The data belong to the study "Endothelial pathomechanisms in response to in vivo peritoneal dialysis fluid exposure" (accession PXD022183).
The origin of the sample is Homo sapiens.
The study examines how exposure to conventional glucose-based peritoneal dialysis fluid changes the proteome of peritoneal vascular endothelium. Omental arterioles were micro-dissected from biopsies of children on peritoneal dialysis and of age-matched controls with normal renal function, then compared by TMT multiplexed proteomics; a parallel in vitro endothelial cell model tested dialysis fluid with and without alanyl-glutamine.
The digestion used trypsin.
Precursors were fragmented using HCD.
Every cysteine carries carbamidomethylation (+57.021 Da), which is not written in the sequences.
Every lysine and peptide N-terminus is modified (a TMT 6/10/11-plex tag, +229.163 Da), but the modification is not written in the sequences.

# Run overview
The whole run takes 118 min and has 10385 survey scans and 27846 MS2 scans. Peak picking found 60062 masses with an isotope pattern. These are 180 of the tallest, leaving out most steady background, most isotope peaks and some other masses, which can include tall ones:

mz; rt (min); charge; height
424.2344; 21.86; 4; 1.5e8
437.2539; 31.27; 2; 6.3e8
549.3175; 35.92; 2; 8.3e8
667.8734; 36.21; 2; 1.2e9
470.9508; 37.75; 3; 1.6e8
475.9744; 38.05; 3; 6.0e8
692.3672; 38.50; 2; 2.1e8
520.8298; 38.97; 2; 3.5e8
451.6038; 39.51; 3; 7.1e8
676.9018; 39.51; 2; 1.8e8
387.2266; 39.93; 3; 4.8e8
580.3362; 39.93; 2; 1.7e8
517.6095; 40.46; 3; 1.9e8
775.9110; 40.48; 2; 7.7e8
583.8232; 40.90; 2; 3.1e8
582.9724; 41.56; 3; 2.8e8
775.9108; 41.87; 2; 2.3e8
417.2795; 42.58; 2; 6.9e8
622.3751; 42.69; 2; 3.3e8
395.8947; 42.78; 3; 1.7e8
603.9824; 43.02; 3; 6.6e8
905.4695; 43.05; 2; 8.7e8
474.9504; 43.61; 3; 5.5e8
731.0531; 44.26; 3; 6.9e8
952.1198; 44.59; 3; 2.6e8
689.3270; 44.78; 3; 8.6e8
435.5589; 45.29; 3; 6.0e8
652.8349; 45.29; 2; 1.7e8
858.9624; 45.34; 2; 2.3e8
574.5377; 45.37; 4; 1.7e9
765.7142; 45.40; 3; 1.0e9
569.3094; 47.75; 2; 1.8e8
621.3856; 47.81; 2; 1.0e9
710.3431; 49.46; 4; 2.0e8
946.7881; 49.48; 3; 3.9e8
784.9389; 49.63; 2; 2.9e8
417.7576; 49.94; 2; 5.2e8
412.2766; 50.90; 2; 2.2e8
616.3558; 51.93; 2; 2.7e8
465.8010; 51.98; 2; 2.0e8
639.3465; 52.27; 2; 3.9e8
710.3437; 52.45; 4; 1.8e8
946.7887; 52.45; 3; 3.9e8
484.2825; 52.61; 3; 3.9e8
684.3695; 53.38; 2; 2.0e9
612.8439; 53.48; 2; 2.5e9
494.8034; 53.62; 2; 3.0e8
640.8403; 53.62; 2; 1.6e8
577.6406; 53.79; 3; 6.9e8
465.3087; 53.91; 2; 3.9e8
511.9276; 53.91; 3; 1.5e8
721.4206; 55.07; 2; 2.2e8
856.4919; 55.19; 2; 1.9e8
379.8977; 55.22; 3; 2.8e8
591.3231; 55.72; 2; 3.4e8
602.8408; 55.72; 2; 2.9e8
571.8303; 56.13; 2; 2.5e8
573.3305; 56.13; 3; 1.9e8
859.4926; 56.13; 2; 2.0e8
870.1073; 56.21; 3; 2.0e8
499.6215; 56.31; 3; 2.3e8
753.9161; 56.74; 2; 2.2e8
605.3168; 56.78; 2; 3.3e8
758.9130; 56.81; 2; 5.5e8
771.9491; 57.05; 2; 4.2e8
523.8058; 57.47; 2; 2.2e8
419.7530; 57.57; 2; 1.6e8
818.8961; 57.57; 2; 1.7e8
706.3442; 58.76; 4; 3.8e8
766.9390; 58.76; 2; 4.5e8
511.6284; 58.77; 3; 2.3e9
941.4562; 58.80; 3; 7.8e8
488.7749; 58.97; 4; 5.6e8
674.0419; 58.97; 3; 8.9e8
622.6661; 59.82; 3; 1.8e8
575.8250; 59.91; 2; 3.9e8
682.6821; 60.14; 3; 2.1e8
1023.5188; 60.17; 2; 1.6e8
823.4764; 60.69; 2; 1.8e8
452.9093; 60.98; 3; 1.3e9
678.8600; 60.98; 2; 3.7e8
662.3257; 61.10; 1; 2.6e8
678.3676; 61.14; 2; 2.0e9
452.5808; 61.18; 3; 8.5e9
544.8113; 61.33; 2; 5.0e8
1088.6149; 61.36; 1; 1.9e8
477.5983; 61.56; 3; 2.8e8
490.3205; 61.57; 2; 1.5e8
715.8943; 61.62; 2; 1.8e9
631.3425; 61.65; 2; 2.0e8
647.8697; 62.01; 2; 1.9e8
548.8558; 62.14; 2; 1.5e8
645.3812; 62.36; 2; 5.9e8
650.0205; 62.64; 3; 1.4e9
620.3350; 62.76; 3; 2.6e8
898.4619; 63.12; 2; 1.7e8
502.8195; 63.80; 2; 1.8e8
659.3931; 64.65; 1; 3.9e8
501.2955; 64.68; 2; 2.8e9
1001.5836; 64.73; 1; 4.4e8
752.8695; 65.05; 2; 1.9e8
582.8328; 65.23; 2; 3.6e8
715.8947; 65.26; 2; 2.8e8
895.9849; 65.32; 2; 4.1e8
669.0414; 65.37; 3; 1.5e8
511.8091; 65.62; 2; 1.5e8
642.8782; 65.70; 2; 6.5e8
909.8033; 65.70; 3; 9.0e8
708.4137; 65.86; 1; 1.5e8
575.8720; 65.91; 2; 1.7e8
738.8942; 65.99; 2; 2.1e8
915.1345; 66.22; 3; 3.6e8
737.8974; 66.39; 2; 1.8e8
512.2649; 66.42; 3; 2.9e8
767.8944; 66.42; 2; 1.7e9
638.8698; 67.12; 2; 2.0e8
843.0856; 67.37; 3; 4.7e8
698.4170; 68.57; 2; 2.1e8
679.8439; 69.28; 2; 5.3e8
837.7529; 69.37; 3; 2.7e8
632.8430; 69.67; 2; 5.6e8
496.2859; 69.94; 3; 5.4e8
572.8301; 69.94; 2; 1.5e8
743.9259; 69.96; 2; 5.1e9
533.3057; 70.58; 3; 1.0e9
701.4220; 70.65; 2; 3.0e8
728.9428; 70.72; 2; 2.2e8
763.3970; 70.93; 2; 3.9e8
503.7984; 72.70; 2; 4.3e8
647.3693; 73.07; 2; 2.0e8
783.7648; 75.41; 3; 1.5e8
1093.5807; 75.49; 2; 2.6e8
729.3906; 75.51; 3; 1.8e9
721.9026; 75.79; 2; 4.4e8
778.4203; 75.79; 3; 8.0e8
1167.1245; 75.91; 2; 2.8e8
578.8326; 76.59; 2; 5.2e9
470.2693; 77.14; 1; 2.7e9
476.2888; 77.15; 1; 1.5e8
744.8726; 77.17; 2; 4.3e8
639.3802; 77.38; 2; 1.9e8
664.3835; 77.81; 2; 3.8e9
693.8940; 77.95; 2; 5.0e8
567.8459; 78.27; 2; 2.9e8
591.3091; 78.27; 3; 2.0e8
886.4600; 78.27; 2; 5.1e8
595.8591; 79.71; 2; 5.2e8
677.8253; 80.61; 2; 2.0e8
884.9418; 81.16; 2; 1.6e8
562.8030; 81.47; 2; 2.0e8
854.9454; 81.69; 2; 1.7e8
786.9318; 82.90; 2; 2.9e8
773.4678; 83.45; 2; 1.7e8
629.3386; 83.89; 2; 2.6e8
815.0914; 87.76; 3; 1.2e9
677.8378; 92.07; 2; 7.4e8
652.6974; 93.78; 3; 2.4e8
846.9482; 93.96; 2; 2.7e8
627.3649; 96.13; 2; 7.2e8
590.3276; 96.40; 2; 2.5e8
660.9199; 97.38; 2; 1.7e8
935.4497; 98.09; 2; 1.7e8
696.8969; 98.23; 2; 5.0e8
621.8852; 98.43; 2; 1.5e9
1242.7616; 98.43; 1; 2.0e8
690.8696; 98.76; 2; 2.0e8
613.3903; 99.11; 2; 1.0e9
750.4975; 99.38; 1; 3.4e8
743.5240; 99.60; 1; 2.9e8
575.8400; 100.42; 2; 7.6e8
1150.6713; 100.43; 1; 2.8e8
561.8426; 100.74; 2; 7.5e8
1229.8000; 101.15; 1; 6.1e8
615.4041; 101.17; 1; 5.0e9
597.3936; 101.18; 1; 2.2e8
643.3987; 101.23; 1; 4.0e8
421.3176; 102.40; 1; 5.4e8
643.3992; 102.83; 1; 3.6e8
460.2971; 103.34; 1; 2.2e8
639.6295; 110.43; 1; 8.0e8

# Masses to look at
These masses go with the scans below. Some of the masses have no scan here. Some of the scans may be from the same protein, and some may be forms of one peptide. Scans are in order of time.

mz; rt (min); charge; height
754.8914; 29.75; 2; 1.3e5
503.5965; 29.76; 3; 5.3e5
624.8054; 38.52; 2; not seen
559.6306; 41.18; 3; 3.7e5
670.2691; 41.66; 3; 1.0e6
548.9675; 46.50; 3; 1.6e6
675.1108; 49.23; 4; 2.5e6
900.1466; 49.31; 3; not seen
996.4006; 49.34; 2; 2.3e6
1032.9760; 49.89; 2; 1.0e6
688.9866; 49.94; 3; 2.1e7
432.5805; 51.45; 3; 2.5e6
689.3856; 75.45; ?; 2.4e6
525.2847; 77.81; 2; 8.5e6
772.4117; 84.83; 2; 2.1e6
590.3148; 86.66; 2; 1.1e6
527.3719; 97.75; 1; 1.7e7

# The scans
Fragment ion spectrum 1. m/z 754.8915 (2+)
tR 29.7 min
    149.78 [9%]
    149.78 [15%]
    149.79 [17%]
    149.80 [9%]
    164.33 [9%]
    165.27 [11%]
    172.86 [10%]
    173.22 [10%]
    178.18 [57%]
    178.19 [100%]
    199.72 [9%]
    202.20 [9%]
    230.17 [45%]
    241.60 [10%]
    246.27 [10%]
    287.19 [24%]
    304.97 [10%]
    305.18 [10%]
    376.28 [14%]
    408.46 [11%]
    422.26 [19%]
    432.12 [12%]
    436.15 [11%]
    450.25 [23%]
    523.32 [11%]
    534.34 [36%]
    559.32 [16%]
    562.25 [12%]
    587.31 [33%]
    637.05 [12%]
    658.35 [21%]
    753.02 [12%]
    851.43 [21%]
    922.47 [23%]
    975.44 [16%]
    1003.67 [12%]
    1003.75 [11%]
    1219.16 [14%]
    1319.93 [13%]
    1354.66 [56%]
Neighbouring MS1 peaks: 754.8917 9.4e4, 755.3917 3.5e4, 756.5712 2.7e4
Matched peaks: 230.17 -> intact tag | 534.34 -> y3 | 587.31 -> b3 | 287.19 -> b1 | 450.25 -> b2 | 922.47 -> y7 | 658.35 -> b4 | 851.43 -> y6 | 422.26 -> a2 | 559.32 -> a3 | 975.44 -> b7 | 376.28 -> y1
Interpretation: GYHASDDGTK
Confidence: 99%

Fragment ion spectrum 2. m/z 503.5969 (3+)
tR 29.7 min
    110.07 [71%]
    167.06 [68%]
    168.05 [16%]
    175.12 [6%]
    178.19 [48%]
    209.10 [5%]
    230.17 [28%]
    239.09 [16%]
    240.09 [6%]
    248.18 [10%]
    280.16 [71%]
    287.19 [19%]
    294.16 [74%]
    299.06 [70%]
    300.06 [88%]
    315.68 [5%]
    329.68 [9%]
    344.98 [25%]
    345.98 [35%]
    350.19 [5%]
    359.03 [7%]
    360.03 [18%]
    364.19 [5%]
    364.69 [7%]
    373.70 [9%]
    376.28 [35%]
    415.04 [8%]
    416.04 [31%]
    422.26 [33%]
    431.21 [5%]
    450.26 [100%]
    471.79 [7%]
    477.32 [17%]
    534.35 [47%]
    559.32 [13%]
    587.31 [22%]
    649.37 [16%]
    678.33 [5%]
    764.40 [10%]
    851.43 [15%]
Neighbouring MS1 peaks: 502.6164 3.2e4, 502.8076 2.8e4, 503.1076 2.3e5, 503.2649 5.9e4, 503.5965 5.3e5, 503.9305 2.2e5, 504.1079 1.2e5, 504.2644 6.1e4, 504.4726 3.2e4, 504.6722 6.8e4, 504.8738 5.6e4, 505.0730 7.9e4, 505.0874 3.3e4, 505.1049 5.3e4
Same neutral mass as scan 1, at another charge and at about the same time. The peaks in common include scan 1's b1, b2, b3, y1, y3 and y6.
Matched peaks: 450.26 -> b2 | 294.16 -> b3^2 | 110.07 -> Imm-H | 534.35 -> y3 | 376.28 -> y1 | 422.26 -> a2 | 230.17 -> intact tag | 587.31 -> b3 | 287.19 -> b1 | 477.32 -> y2 | 649.37 -> y4 | 851.43 -> y6 | 559.32 -> a3 | 764.40 -> y5 | 373.70 -> y5-18^2 | 329.68 -> b4^2 | 364.19 -> b5-18^2 | 209.10 -> int. HA
Interpretation: GYHASDDGTK
Confidence: 99%

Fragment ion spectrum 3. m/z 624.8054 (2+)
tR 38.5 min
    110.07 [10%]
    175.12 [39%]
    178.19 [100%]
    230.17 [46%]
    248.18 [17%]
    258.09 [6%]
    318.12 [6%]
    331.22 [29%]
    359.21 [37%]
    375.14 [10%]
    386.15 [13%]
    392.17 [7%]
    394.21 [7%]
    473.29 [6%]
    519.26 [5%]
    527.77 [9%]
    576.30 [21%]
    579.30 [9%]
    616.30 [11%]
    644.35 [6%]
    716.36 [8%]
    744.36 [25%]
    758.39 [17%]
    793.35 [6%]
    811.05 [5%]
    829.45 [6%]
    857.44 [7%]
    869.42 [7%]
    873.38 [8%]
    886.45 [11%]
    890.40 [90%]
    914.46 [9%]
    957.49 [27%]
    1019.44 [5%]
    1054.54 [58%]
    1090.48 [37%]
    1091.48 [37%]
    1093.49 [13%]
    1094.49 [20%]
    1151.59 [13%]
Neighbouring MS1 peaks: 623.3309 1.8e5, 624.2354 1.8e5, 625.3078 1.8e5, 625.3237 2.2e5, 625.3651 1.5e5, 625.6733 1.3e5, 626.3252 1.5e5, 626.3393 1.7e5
Matched peaks: 890.40 -> y7 | 230.17 -> intact tag | 175.12 -> y1 | 359.21 -> b1 | 331.22 -> a1 | 744.36 -> b4 | 386.15 -> int. PCQ | 616.30 -> b3 | 375.14 -> y3-17 | 914.46 -> b6 | 873.38 -> y7-17 | 716.36 -> a4 | 857.44 -> b5 | 392.17 -> y3 | 793.35 -> y6 | 318.12 -> y2-17 | 829.45 -> a5
Interpretation: EPCQLGCR
Confidence: 99%

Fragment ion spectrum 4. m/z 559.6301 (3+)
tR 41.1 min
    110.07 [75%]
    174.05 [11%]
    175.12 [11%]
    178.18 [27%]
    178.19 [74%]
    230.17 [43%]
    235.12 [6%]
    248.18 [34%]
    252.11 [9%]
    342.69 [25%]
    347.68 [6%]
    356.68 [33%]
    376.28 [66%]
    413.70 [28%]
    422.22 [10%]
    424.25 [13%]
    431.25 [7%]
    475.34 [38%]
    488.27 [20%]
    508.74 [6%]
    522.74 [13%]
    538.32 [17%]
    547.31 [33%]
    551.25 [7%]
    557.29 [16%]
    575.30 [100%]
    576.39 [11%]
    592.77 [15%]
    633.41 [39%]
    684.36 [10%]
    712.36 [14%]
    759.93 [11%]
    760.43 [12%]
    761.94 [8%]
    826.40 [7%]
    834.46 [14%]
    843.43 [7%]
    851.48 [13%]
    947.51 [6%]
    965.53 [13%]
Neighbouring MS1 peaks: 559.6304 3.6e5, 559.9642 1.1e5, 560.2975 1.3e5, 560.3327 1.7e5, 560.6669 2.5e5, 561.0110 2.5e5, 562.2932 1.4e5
Matched peaks: 575.30 -> b5 | 110.07 -> Imm-H | 376.28 -> y1 | 230.17 -> intact tag | 633.41 -> y4 | 475.34 -> y2 | 547.31 -> a5 | 356.68 -> b6^2 | 413.70 -> b7^2 | 488.27 -> b4 | 557.29 -> b5-18 | 592.77 -> b10-18^2 | 712.36 -> b6 | 834.46 -> y5-17 | 522.74 -> b8^2 | 965.53 -> y6 | 851.48 -> y5 | 576.39 -> y3 | 684.36 -> a6 | 252.11 -> int. HN | 551.25 -> b9^2 | 826.40 -> b7 | 431.25 -> b3 | 347.68 -> b6-18^2 | 947.51 -> y6-18
Interpretation: GGSGSHNW(diox)GTVK
Confidence: 90%

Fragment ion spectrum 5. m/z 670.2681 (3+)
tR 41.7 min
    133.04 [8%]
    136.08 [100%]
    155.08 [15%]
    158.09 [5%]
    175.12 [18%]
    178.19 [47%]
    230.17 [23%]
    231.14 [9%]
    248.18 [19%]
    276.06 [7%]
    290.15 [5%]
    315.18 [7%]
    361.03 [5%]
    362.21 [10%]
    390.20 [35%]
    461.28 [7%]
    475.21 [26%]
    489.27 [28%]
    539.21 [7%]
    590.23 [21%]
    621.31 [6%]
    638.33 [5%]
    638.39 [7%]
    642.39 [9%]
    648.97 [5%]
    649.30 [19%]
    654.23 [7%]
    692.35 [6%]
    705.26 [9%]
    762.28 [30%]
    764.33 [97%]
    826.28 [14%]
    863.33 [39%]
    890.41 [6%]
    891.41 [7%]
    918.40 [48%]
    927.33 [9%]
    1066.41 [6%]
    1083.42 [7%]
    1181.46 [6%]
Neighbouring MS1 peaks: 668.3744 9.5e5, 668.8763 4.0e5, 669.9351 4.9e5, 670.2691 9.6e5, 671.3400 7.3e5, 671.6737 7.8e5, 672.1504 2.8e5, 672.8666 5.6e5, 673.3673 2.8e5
Matched peaks: 136.08 -> Imm-Y | 764.33 -> b4 | 918.40 -> b6 | 863.33 -> y8-64 | 390.20 -> b1 | 762.28 -> y7-64 | 489.27 -> b2 | 475.21 -> y4-64 | 230.17 -> intact tag | 590.23 -> y5-64 | 649.30 -> b3 | 175.12 -> y1 | 155.08 -> int. PG | 826.28 -> y7 | 362.21 -> a1 | 927.33 -> y8 | 705.26 -> y6-64 | 133.04 -> Imm-C(cam) | 461.28 -> a2 | 276.06 -> int. CD | 539.21 -> y4 | 891.41 -> a6 isotope | 1083.42 -> y10-64 | 654.23 -> y5 | 315.18 -> y3-64 | 621.31 -> a3 | 890.41 -> a6 | 158.09 -> y1-17
Interpretation: CVCDPGYTGDDCGM(ox)R as its M+1 isotope
Confidence: 99%

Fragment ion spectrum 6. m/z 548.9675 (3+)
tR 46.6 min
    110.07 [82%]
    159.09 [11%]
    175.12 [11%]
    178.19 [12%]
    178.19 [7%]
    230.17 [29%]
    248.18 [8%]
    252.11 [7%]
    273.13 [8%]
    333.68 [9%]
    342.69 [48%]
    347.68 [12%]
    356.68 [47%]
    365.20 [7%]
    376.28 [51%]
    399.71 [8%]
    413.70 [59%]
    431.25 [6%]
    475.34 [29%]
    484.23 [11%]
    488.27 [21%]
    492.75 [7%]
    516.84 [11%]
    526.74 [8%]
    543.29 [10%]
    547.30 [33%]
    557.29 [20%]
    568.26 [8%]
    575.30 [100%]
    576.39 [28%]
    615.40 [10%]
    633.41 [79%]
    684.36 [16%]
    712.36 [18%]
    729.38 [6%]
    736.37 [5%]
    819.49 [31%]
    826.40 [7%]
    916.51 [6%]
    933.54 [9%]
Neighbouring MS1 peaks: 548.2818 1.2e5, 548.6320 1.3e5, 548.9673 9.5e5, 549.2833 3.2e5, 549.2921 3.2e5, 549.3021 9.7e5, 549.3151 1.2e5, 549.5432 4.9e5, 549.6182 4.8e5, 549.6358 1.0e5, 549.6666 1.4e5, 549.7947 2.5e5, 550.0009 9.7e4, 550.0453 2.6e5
Compared with scan 4, this peptide measures about 31.99 Da lighter. The peaks in common include that scan's b6, b6^2, b7, b7^2, y1, y2, y3 and y4. Shifted by that mass: that scan's y5 to 819.49, y6 to 933.54.
Matched peaks: 575.30 -> b5 | 110.07 -> Imm-H | 633.41 -> y4 | 413.70 -> b7^2 | 376.28 -> y1 | 356.68 -> b6^2 | 547.30 -> a5 | 819.49 -> y5 | 230.17 -> intact tag | 475.34 -> y2 | 576.39 -> y3 | 488.27 -> b4 | 557.29 -> b5-18 | 712.36 -> b6 | 684.36 -> a6 | 347.68 -> b6-18^2 | 159.09 -> Imm-W | 543.29 -> prec-17^3 | 615.40 -> y4-18 | 933.54 -> y6 | 526.74 -> b9-17^2 | 252.11 -> int. HN | 826.40 -> b7 | 431.25 -> b3 | 916.51 -> y6-17
Interpretation: GGSGSHNWGTVK
Confidence: 99%

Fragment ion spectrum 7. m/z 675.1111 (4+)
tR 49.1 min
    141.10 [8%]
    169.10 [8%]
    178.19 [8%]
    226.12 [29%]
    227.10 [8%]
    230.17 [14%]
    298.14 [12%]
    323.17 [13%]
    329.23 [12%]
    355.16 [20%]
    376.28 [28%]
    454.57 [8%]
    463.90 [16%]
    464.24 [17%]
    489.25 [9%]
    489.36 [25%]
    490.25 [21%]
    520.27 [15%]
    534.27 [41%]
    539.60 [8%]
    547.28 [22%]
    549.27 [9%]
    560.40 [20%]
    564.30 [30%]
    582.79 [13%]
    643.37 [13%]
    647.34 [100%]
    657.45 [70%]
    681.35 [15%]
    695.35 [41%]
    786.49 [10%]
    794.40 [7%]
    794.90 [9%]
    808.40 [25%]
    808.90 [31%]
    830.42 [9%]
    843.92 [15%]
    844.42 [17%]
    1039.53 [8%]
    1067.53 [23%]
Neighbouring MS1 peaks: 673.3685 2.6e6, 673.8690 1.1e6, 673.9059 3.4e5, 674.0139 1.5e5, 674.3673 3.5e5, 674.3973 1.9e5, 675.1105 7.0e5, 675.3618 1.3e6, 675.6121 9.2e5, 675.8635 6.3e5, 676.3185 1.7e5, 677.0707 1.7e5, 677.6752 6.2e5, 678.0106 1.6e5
Matched peaks: 657.45 -> y4 | 695.35 -> b10^2 | 534.27 -> b7^2 | 808.90 -> b12^2 isotope | 226.12 -> int. PQ | 376.28 -> y1 | 808.40 -> b12^2 | 489.36 -> y2 | 1067.53 -> b7 | 355.16 -> int. QPE | 560.40 -> y3 | 844.42 -> b13^2 isotope | 464.24 -> b10^3 isotope | 463.90 -> b10^3 | 843.92 -> b13^2 | 230.17 -> intact tag | 582.79 -> b8^2 | 323.17 -> int. PPQ | 298.14 -> int. PEA | 329.23 -> y4^2 | 786.49 -> y5 | 549.27 -> int. PPQPE | 227.10 -> int. PE | 1039.53 -> a7 | 169.10 -> int. AP | 141.10 -> int. AP-28
Interpretation: TCRPEGHPPQPEAPQEPALK
Confidence: 99%

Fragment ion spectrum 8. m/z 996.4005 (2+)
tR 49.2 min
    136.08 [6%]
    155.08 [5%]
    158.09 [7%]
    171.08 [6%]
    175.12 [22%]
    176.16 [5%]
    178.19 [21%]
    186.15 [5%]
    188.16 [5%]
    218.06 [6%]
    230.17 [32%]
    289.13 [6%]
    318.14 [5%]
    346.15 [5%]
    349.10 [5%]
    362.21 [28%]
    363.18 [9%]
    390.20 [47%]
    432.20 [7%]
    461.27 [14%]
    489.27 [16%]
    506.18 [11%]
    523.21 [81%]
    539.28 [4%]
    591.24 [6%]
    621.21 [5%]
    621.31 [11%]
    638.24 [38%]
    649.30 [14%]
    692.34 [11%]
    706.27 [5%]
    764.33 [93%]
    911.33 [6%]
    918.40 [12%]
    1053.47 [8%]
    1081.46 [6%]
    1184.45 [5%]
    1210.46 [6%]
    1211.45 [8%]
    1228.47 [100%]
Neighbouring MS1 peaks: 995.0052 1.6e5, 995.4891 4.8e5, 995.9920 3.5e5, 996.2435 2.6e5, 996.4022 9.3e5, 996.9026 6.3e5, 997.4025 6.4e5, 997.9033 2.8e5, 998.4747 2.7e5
Matched peaks: 1228.47 -> y11 | 764.33 -> b4 | 523.21 -> y4 | 390.20 -> b1 | 638.24 -> y5 | 230.17 -> intact tag | 362.21 -> a1 | 175.12 -> y1 | 489.27 -> b2 | 461.27 -> a2 | 649.30 -> b3 | 918.40 -> b6 | 621.31 -> a3 | 506.18 -> y4-17 | 363.18 -> y3 | 1053.47 -> a7 | 1211.45 -> y11-17 | 158.09 -> y1-17 | 1081.46 -> b7 | 911.33 -> y8 | 218.06 -> int. CG | 591.24 -> int. PGYTGD | 136.08 -> Imm-Y | 1210.46 -> y11-18 | 289.13 -> y2-17 | 346.15 -> y3-17 | 621.21 -> y5-17 | 155.08 -> int. PG | 349.10 -> int. CGM | 318.14 -> int. PGY
Interpretation: CVCDPGYTGDDCGMR
Confidence: 99%

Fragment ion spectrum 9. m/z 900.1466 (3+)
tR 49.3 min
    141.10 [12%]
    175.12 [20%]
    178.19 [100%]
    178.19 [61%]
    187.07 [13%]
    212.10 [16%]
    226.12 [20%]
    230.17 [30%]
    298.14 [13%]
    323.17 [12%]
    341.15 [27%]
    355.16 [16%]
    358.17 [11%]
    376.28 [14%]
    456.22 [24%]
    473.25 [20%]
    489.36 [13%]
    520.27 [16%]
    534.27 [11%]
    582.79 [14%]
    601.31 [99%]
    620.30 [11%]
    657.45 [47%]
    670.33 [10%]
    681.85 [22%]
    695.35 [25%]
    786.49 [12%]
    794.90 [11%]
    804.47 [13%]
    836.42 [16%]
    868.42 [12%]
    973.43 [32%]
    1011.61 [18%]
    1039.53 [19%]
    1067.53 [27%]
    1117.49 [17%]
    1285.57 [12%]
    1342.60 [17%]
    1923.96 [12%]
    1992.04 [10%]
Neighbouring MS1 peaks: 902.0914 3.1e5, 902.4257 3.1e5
Matched peaks: 657.45 -> y4 | 230.17 -> intact tag | 1067.53 -> b7 | 695.35 -> b10^2 | 1039.53 -> a7 | 1011.61 -> y7 | 355.16 -> int. QPE | 376.28 -> y1 | 582.79 -> b8^2 | 489.36 -> y2 | 298.14 -> int. PEA | 786.49 -> y5 | 323.17 -> int. PPQ | 534.27 -> b7^2 | 620.30 -> int. PPQPEA
Interpretation: TCRPEGHPPQPEAPQEPALK as its M+1 isotope
Confidence: 90%

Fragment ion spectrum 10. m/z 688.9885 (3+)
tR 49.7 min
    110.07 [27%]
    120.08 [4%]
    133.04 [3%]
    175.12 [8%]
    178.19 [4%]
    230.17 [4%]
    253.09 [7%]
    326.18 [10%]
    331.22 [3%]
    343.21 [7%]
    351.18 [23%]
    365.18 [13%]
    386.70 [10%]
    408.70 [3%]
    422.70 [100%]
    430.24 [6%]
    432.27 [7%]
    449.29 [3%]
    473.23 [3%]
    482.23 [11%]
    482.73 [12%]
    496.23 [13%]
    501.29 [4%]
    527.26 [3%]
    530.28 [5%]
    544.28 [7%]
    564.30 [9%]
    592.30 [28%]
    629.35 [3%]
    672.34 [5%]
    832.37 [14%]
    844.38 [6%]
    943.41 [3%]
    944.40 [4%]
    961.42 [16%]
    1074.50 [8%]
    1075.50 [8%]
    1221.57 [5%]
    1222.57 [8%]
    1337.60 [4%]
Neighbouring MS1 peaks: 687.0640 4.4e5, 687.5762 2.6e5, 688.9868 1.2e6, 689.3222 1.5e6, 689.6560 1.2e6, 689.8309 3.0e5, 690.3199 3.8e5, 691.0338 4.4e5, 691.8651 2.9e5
Matched peaks: 422.70 -> b5^2 | 592.30 -> b3 | 110.07 -> Imm-H | 961.42 -> y8 | 832.37 -> y7 | 496.23 -> b6^2 | 365.18 -> b4^2 | 326.18 -> y3-17 | 564.30 -> a3 | 1075.50 -> y9 isotope | 1074.50 -> y9 | 175.12 -> y1 | 343.21 -> y3 | 432.27 -> b2 | 253.09 -> int. HD | 544.28 -> y5 | 844.38 -> b5 | 430.24 -> y4 | 672.34 -> y6 | 1221.57 -> y10 | 230.17 -> intact tag | 944.40 -> y8-18 isotope | 120.08 -> Imm-F | 943.41 -> y8-18 | 331.22 -> b1 | 133.04 -> Imm-C(cam) | 527.26 -> y5-17
Interpretation: TTCHDFLECQNSPAR
Confidence: 99%

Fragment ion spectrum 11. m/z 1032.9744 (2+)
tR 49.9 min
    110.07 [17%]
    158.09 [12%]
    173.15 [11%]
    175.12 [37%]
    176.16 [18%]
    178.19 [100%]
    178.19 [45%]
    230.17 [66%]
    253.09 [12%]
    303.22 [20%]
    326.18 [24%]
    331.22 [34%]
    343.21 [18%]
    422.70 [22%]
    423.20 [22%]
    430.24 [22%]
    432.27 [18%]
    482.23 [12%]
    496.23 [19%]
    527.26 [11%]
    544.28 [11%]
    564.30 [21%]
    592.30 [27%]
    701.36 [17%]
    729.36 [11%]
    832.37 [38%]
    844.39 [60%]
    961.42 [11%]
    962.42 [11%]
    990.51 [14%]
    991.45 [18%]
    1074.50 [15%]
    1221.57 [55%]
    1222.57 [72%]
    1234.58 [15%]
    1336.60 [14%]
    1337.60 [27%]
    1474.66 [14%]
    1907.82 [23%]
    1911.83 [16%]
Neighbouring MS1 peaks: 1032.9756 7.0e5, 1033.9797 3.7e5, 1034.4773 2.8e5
The same neutral mass as scan 10, at another charge and at about the same time. Shared peaks include that scan's y1, y3, y4, y5, y7, y8, y9 and y10.
Matched peaks: 1222.57 -> y10 isotope | 230.17 -> intact tag | 844.39 -> b5 | 1221.57 -> y10 | 832.37 -> y7 | 175.12 -> y1 | 331.22 -> b1 | 592.30 -> b3 | 326.18 -> y3-17 | 430.24 -> y4 | 564.30 -> a3 | 303.22 -> a1 | 991.45 -> b6 | 343.21 -> y3 | 432.27 -> b2 | 701.36 -> a4 | 110.07 -> Imm-H | 1074.50 -> y9 | 1336.60 -> y11 | 253.09 -> int. HD | 158.09 -> y1-17 | 527.26 -> y5-17 | 962.42 -> y8 isotope | 729.36 -> b4 | 544.28 -> y5 | 961.42 -> y8
Interpretation: TTCHDFLECQNSPAR
Confidence: 99%

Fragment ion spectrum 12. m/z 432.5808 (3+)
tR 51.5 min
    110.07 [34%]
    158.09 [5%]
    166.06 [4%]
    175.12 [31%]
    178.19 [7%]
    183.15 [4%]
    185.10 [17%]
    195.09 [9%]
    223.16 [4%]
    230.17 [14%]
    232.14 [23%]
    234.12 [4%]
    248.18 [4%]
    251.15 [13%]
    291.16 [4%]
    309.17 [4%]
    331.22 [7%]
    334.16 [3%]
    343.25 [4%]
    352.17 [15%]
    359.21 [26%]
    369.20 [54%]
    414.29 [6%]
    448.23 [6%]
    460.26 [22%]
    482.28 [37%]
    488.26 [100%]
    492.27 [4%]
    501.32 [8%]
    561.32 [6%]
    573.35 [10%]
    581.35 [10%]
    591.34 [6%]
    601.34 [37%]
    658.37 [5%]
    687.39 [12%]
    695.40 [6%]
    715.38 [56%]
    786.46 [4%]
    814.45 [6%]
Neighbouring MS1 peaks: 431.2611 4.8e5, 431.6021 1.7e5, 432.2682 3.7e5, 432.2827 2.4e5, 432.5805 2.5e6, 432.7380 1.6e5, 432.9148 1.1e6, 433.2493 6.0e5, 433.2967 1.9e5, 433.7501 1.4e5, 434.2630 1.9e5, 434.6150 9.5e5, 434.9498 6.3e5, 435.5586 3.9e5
Matched peaks: 488.26 -> b2 | 715.38 -> b4 | 369.20 -> y3 | 601.34 -> b3 | 482.28 -> y4 | 110.07 -> Imm-H | 175.12 -> y1 | 359.21 -> b1 | 232.14 -> y2 | 460.26 -> a2 | 185.10 -> y3^2 | 352.17 -> y3-17 | 230.17 -> intact tag | 251.15 -> int. LH | 687.39 -> a4 | 573.35 -> a3 | 581.35 -> y5 | 195.09 -> int. HG | 331.22 -> a1 | 695.40 -> y6 | 814.45 -> b5 | 158.09 -> y1-17 | 786.46 -> a5 | 223.16 -> int. LH-28
Interpretation: EEINVLHGR
Confidence: 99%

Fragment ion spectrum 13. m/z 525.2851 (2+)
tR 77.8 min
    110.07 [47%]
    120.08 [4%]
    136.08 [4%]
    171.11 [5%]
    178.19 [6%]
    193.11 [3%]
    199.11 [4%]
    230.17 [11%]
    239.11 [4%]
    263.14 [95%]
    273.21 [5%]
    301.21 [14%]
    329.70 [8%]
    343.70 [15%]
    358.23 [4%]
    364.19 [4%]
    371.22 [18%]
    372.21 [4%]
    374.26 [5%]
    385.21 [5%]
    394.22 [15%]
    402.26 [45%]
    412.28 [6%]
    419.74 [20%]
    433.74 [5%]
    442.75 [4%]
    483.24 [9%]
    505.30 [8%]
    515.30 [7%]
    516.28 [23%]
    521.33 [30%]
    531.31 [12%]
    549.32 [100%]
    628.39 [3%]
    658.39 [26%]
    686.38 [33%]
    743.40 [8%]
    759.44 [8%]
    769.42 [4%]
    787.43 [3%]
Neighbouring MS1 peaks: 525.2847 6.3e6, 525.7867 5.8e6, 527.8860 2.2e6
Matched peaks: 549.32 -> b3 | 263.14 -> y2 | 110.07 -> Imm-H | 402.26 -> b2 | 686.38 -> b4 | 521.33 -> a3 | 658.39 -> a4 | 516.28 -> prec-18^2 | 343.70 -> b4^2 | 394.22 -> b5^2 | 301.21 -> b1 | 531.31 -> b3-18 | 230.17 -> intact tag | 483.24 -> y4-18 | 759.44 -> a5 | 385.21 -> b5-18^2 | 374.26 -> a2 | 433.74 -> b6-18^2 | 171.11 -> int. TP-28 | 273.21 -> a1 | 120.08 -> Imm-F | 442.75 -> b6^2 | 199.11 -> int. TP | 364.19 -> y3 | 769.42 -> b5-18 | 239.11 -> int. HT | 787.43 -> b5
Interpretation: ATFHTPF
Confidence: 98%

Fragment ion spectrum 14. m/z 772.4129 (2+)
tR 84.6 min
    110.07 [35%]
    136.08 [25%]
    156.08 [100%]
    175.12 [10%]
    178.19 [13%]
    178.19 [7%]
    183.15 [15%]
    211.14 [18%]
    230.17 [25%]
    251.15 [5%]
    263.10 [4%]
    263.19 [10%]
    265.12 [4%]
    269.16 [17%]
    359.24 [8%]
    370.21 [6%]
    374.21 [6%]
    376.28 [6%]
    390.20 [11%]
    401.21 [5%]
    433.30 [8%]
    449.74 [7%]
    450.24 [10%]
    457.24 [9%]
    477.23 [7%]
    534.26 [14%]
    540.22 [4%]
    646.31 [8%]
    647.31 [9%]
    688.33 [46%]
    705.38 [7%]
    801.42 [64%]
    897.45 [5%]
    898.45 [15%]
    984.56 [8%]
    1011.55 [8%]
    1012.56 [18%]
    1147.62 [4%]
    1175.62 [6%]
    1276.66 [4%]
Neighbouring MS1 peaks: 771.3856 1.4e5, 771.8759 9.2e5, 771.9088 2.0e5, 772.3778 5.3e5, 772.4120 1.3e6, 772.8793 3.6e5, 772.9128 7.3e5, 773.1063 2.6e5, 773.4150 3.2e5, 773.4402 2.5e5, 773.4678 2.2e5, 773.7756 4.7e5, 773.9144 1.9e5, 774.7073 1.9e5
Matched peaks: 156.08 -> y1 | 801.42 -> b6 | 688.33 -> b5 | 110.07 -> Imm-H | 136.08 -> Imm-Y | 230.17 -> intact tag | 211.14 -> int. LP | 269.16 -> y2 | 183.15 -> int. LP-28 | 534.26 -> b3 | 390.20 -> b1 | 1011.55 -> b8 | 477.23 -> b2 | 374.21 -> int. PLY | 370.21 -> y3 | 251.15 -> y2-18 | 265.12 -> int. YT
Interpretation: CSGPGLPLYTLH
Confidence: 99%

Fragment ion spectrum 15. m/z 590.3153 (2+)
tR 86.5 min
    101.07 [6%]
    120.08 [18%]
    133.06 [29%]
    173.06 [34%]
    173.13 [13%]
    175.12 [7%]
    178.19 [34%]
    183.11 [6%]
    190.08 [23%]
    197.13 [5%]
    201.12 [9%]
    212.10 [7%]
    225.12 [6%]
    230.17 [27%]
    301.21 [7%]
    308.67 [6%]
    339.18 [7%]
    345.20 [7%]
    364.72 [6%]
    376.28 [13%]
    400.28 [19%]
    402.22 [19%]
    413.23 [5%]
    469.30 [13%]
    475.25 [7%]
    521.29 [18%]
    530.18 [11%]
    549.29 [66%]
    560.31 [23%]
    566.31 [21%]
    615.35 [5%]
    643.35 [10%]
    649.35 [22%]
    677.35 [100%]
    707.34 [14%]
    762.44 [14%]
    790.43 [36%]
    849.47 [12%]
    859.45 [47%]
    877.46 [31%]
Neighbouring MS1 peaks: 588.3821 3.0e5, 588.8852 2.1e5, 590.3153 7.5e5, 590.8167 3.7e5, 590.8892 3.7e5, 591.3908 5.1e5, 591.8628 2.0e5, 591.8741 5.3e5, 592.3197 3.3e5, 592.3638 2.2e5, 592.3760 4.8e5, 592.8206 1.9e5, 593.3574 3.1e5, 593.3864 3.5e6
Matched peaks: 677.35 -> b4 | 549.29 -> b3 | 859.45 -> b6-18 | 790.43 -> b5 | 173.06 -> y2-17 | 877.46 -> b6 | 133.06 -> y1 | 230.17 -> intact tag | 190.08 -> y2 | 649.35 -> a4 | 402.22 -> b2 | 521.29 -> a3 | 120.08 -> Imm-F | 762.44 -> a5 | 173.13 -> int. LS-28 | 849.47 -> a6 | 201.12 -> int. LS | 345.20 -> b1 | 101.07 -> Imm-Q | 183.11 -> int. LS-18
Interpretation: DGFQLSLGN
Confidence: 99%

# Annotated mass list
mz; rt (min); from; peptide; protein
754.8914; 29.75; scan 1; GYHASDDGTK; FBLN2
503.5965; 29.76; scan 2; GYHASDDGTK; FBLN2
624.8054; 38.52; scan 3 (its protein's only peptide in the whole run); EPCQLGCR; RECK (rests on one peptide)
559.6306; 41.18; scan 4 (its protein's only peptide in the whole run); GGSGSHNW(diox)GTVK; SERBP1 (rests on one peptide)
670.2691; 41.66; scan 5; CVCDPGYTGDDCGM(ox)R as its M+1 isotope; TNXB
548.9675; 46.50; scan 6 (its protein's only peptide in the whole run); GGSGSHNWGTVK; SERBP1 (rests on one peptide)
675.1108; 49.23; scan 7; TCRPEGHPPQPEAPQEPALK; FBLN2
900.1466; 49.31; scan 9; TCRPEGHPPQPEAPQEPALK as its M+1 isotope; FBLN2
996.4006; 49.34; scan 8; CVCDPGYTGDDCGMR; TNXB
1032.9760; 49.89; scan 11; TTCHDFLECQNSPAR; FBLN2
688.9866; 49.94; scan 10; TTCHDFLECQNSPAR; FBLN2
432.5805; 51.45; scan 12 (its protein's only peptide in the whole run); EEINVLHGR; FGL2 (rests on one peptide)
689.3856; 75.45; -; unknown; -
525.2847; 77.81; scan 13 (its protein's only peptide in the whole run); ATFHTPF; ECI2 (rests on one peptide)
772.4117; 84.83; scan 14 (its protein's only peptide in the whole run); CSGPGLPLYTLH; DPP4 (rests on one peptide)
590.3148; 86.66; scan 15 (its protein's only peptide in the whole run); DGFQLSLGN; SERPINA5 (rests on one peptide)
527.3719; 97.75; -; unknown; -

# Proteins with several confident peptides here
- Scans 1, 2, 7, 9, 10 and 11: 3 peptides of Fibulin-2 (FBLN2, P98095). These scans cover residues 643-662, 846-855 and 1071-1085 of its 1184 residues.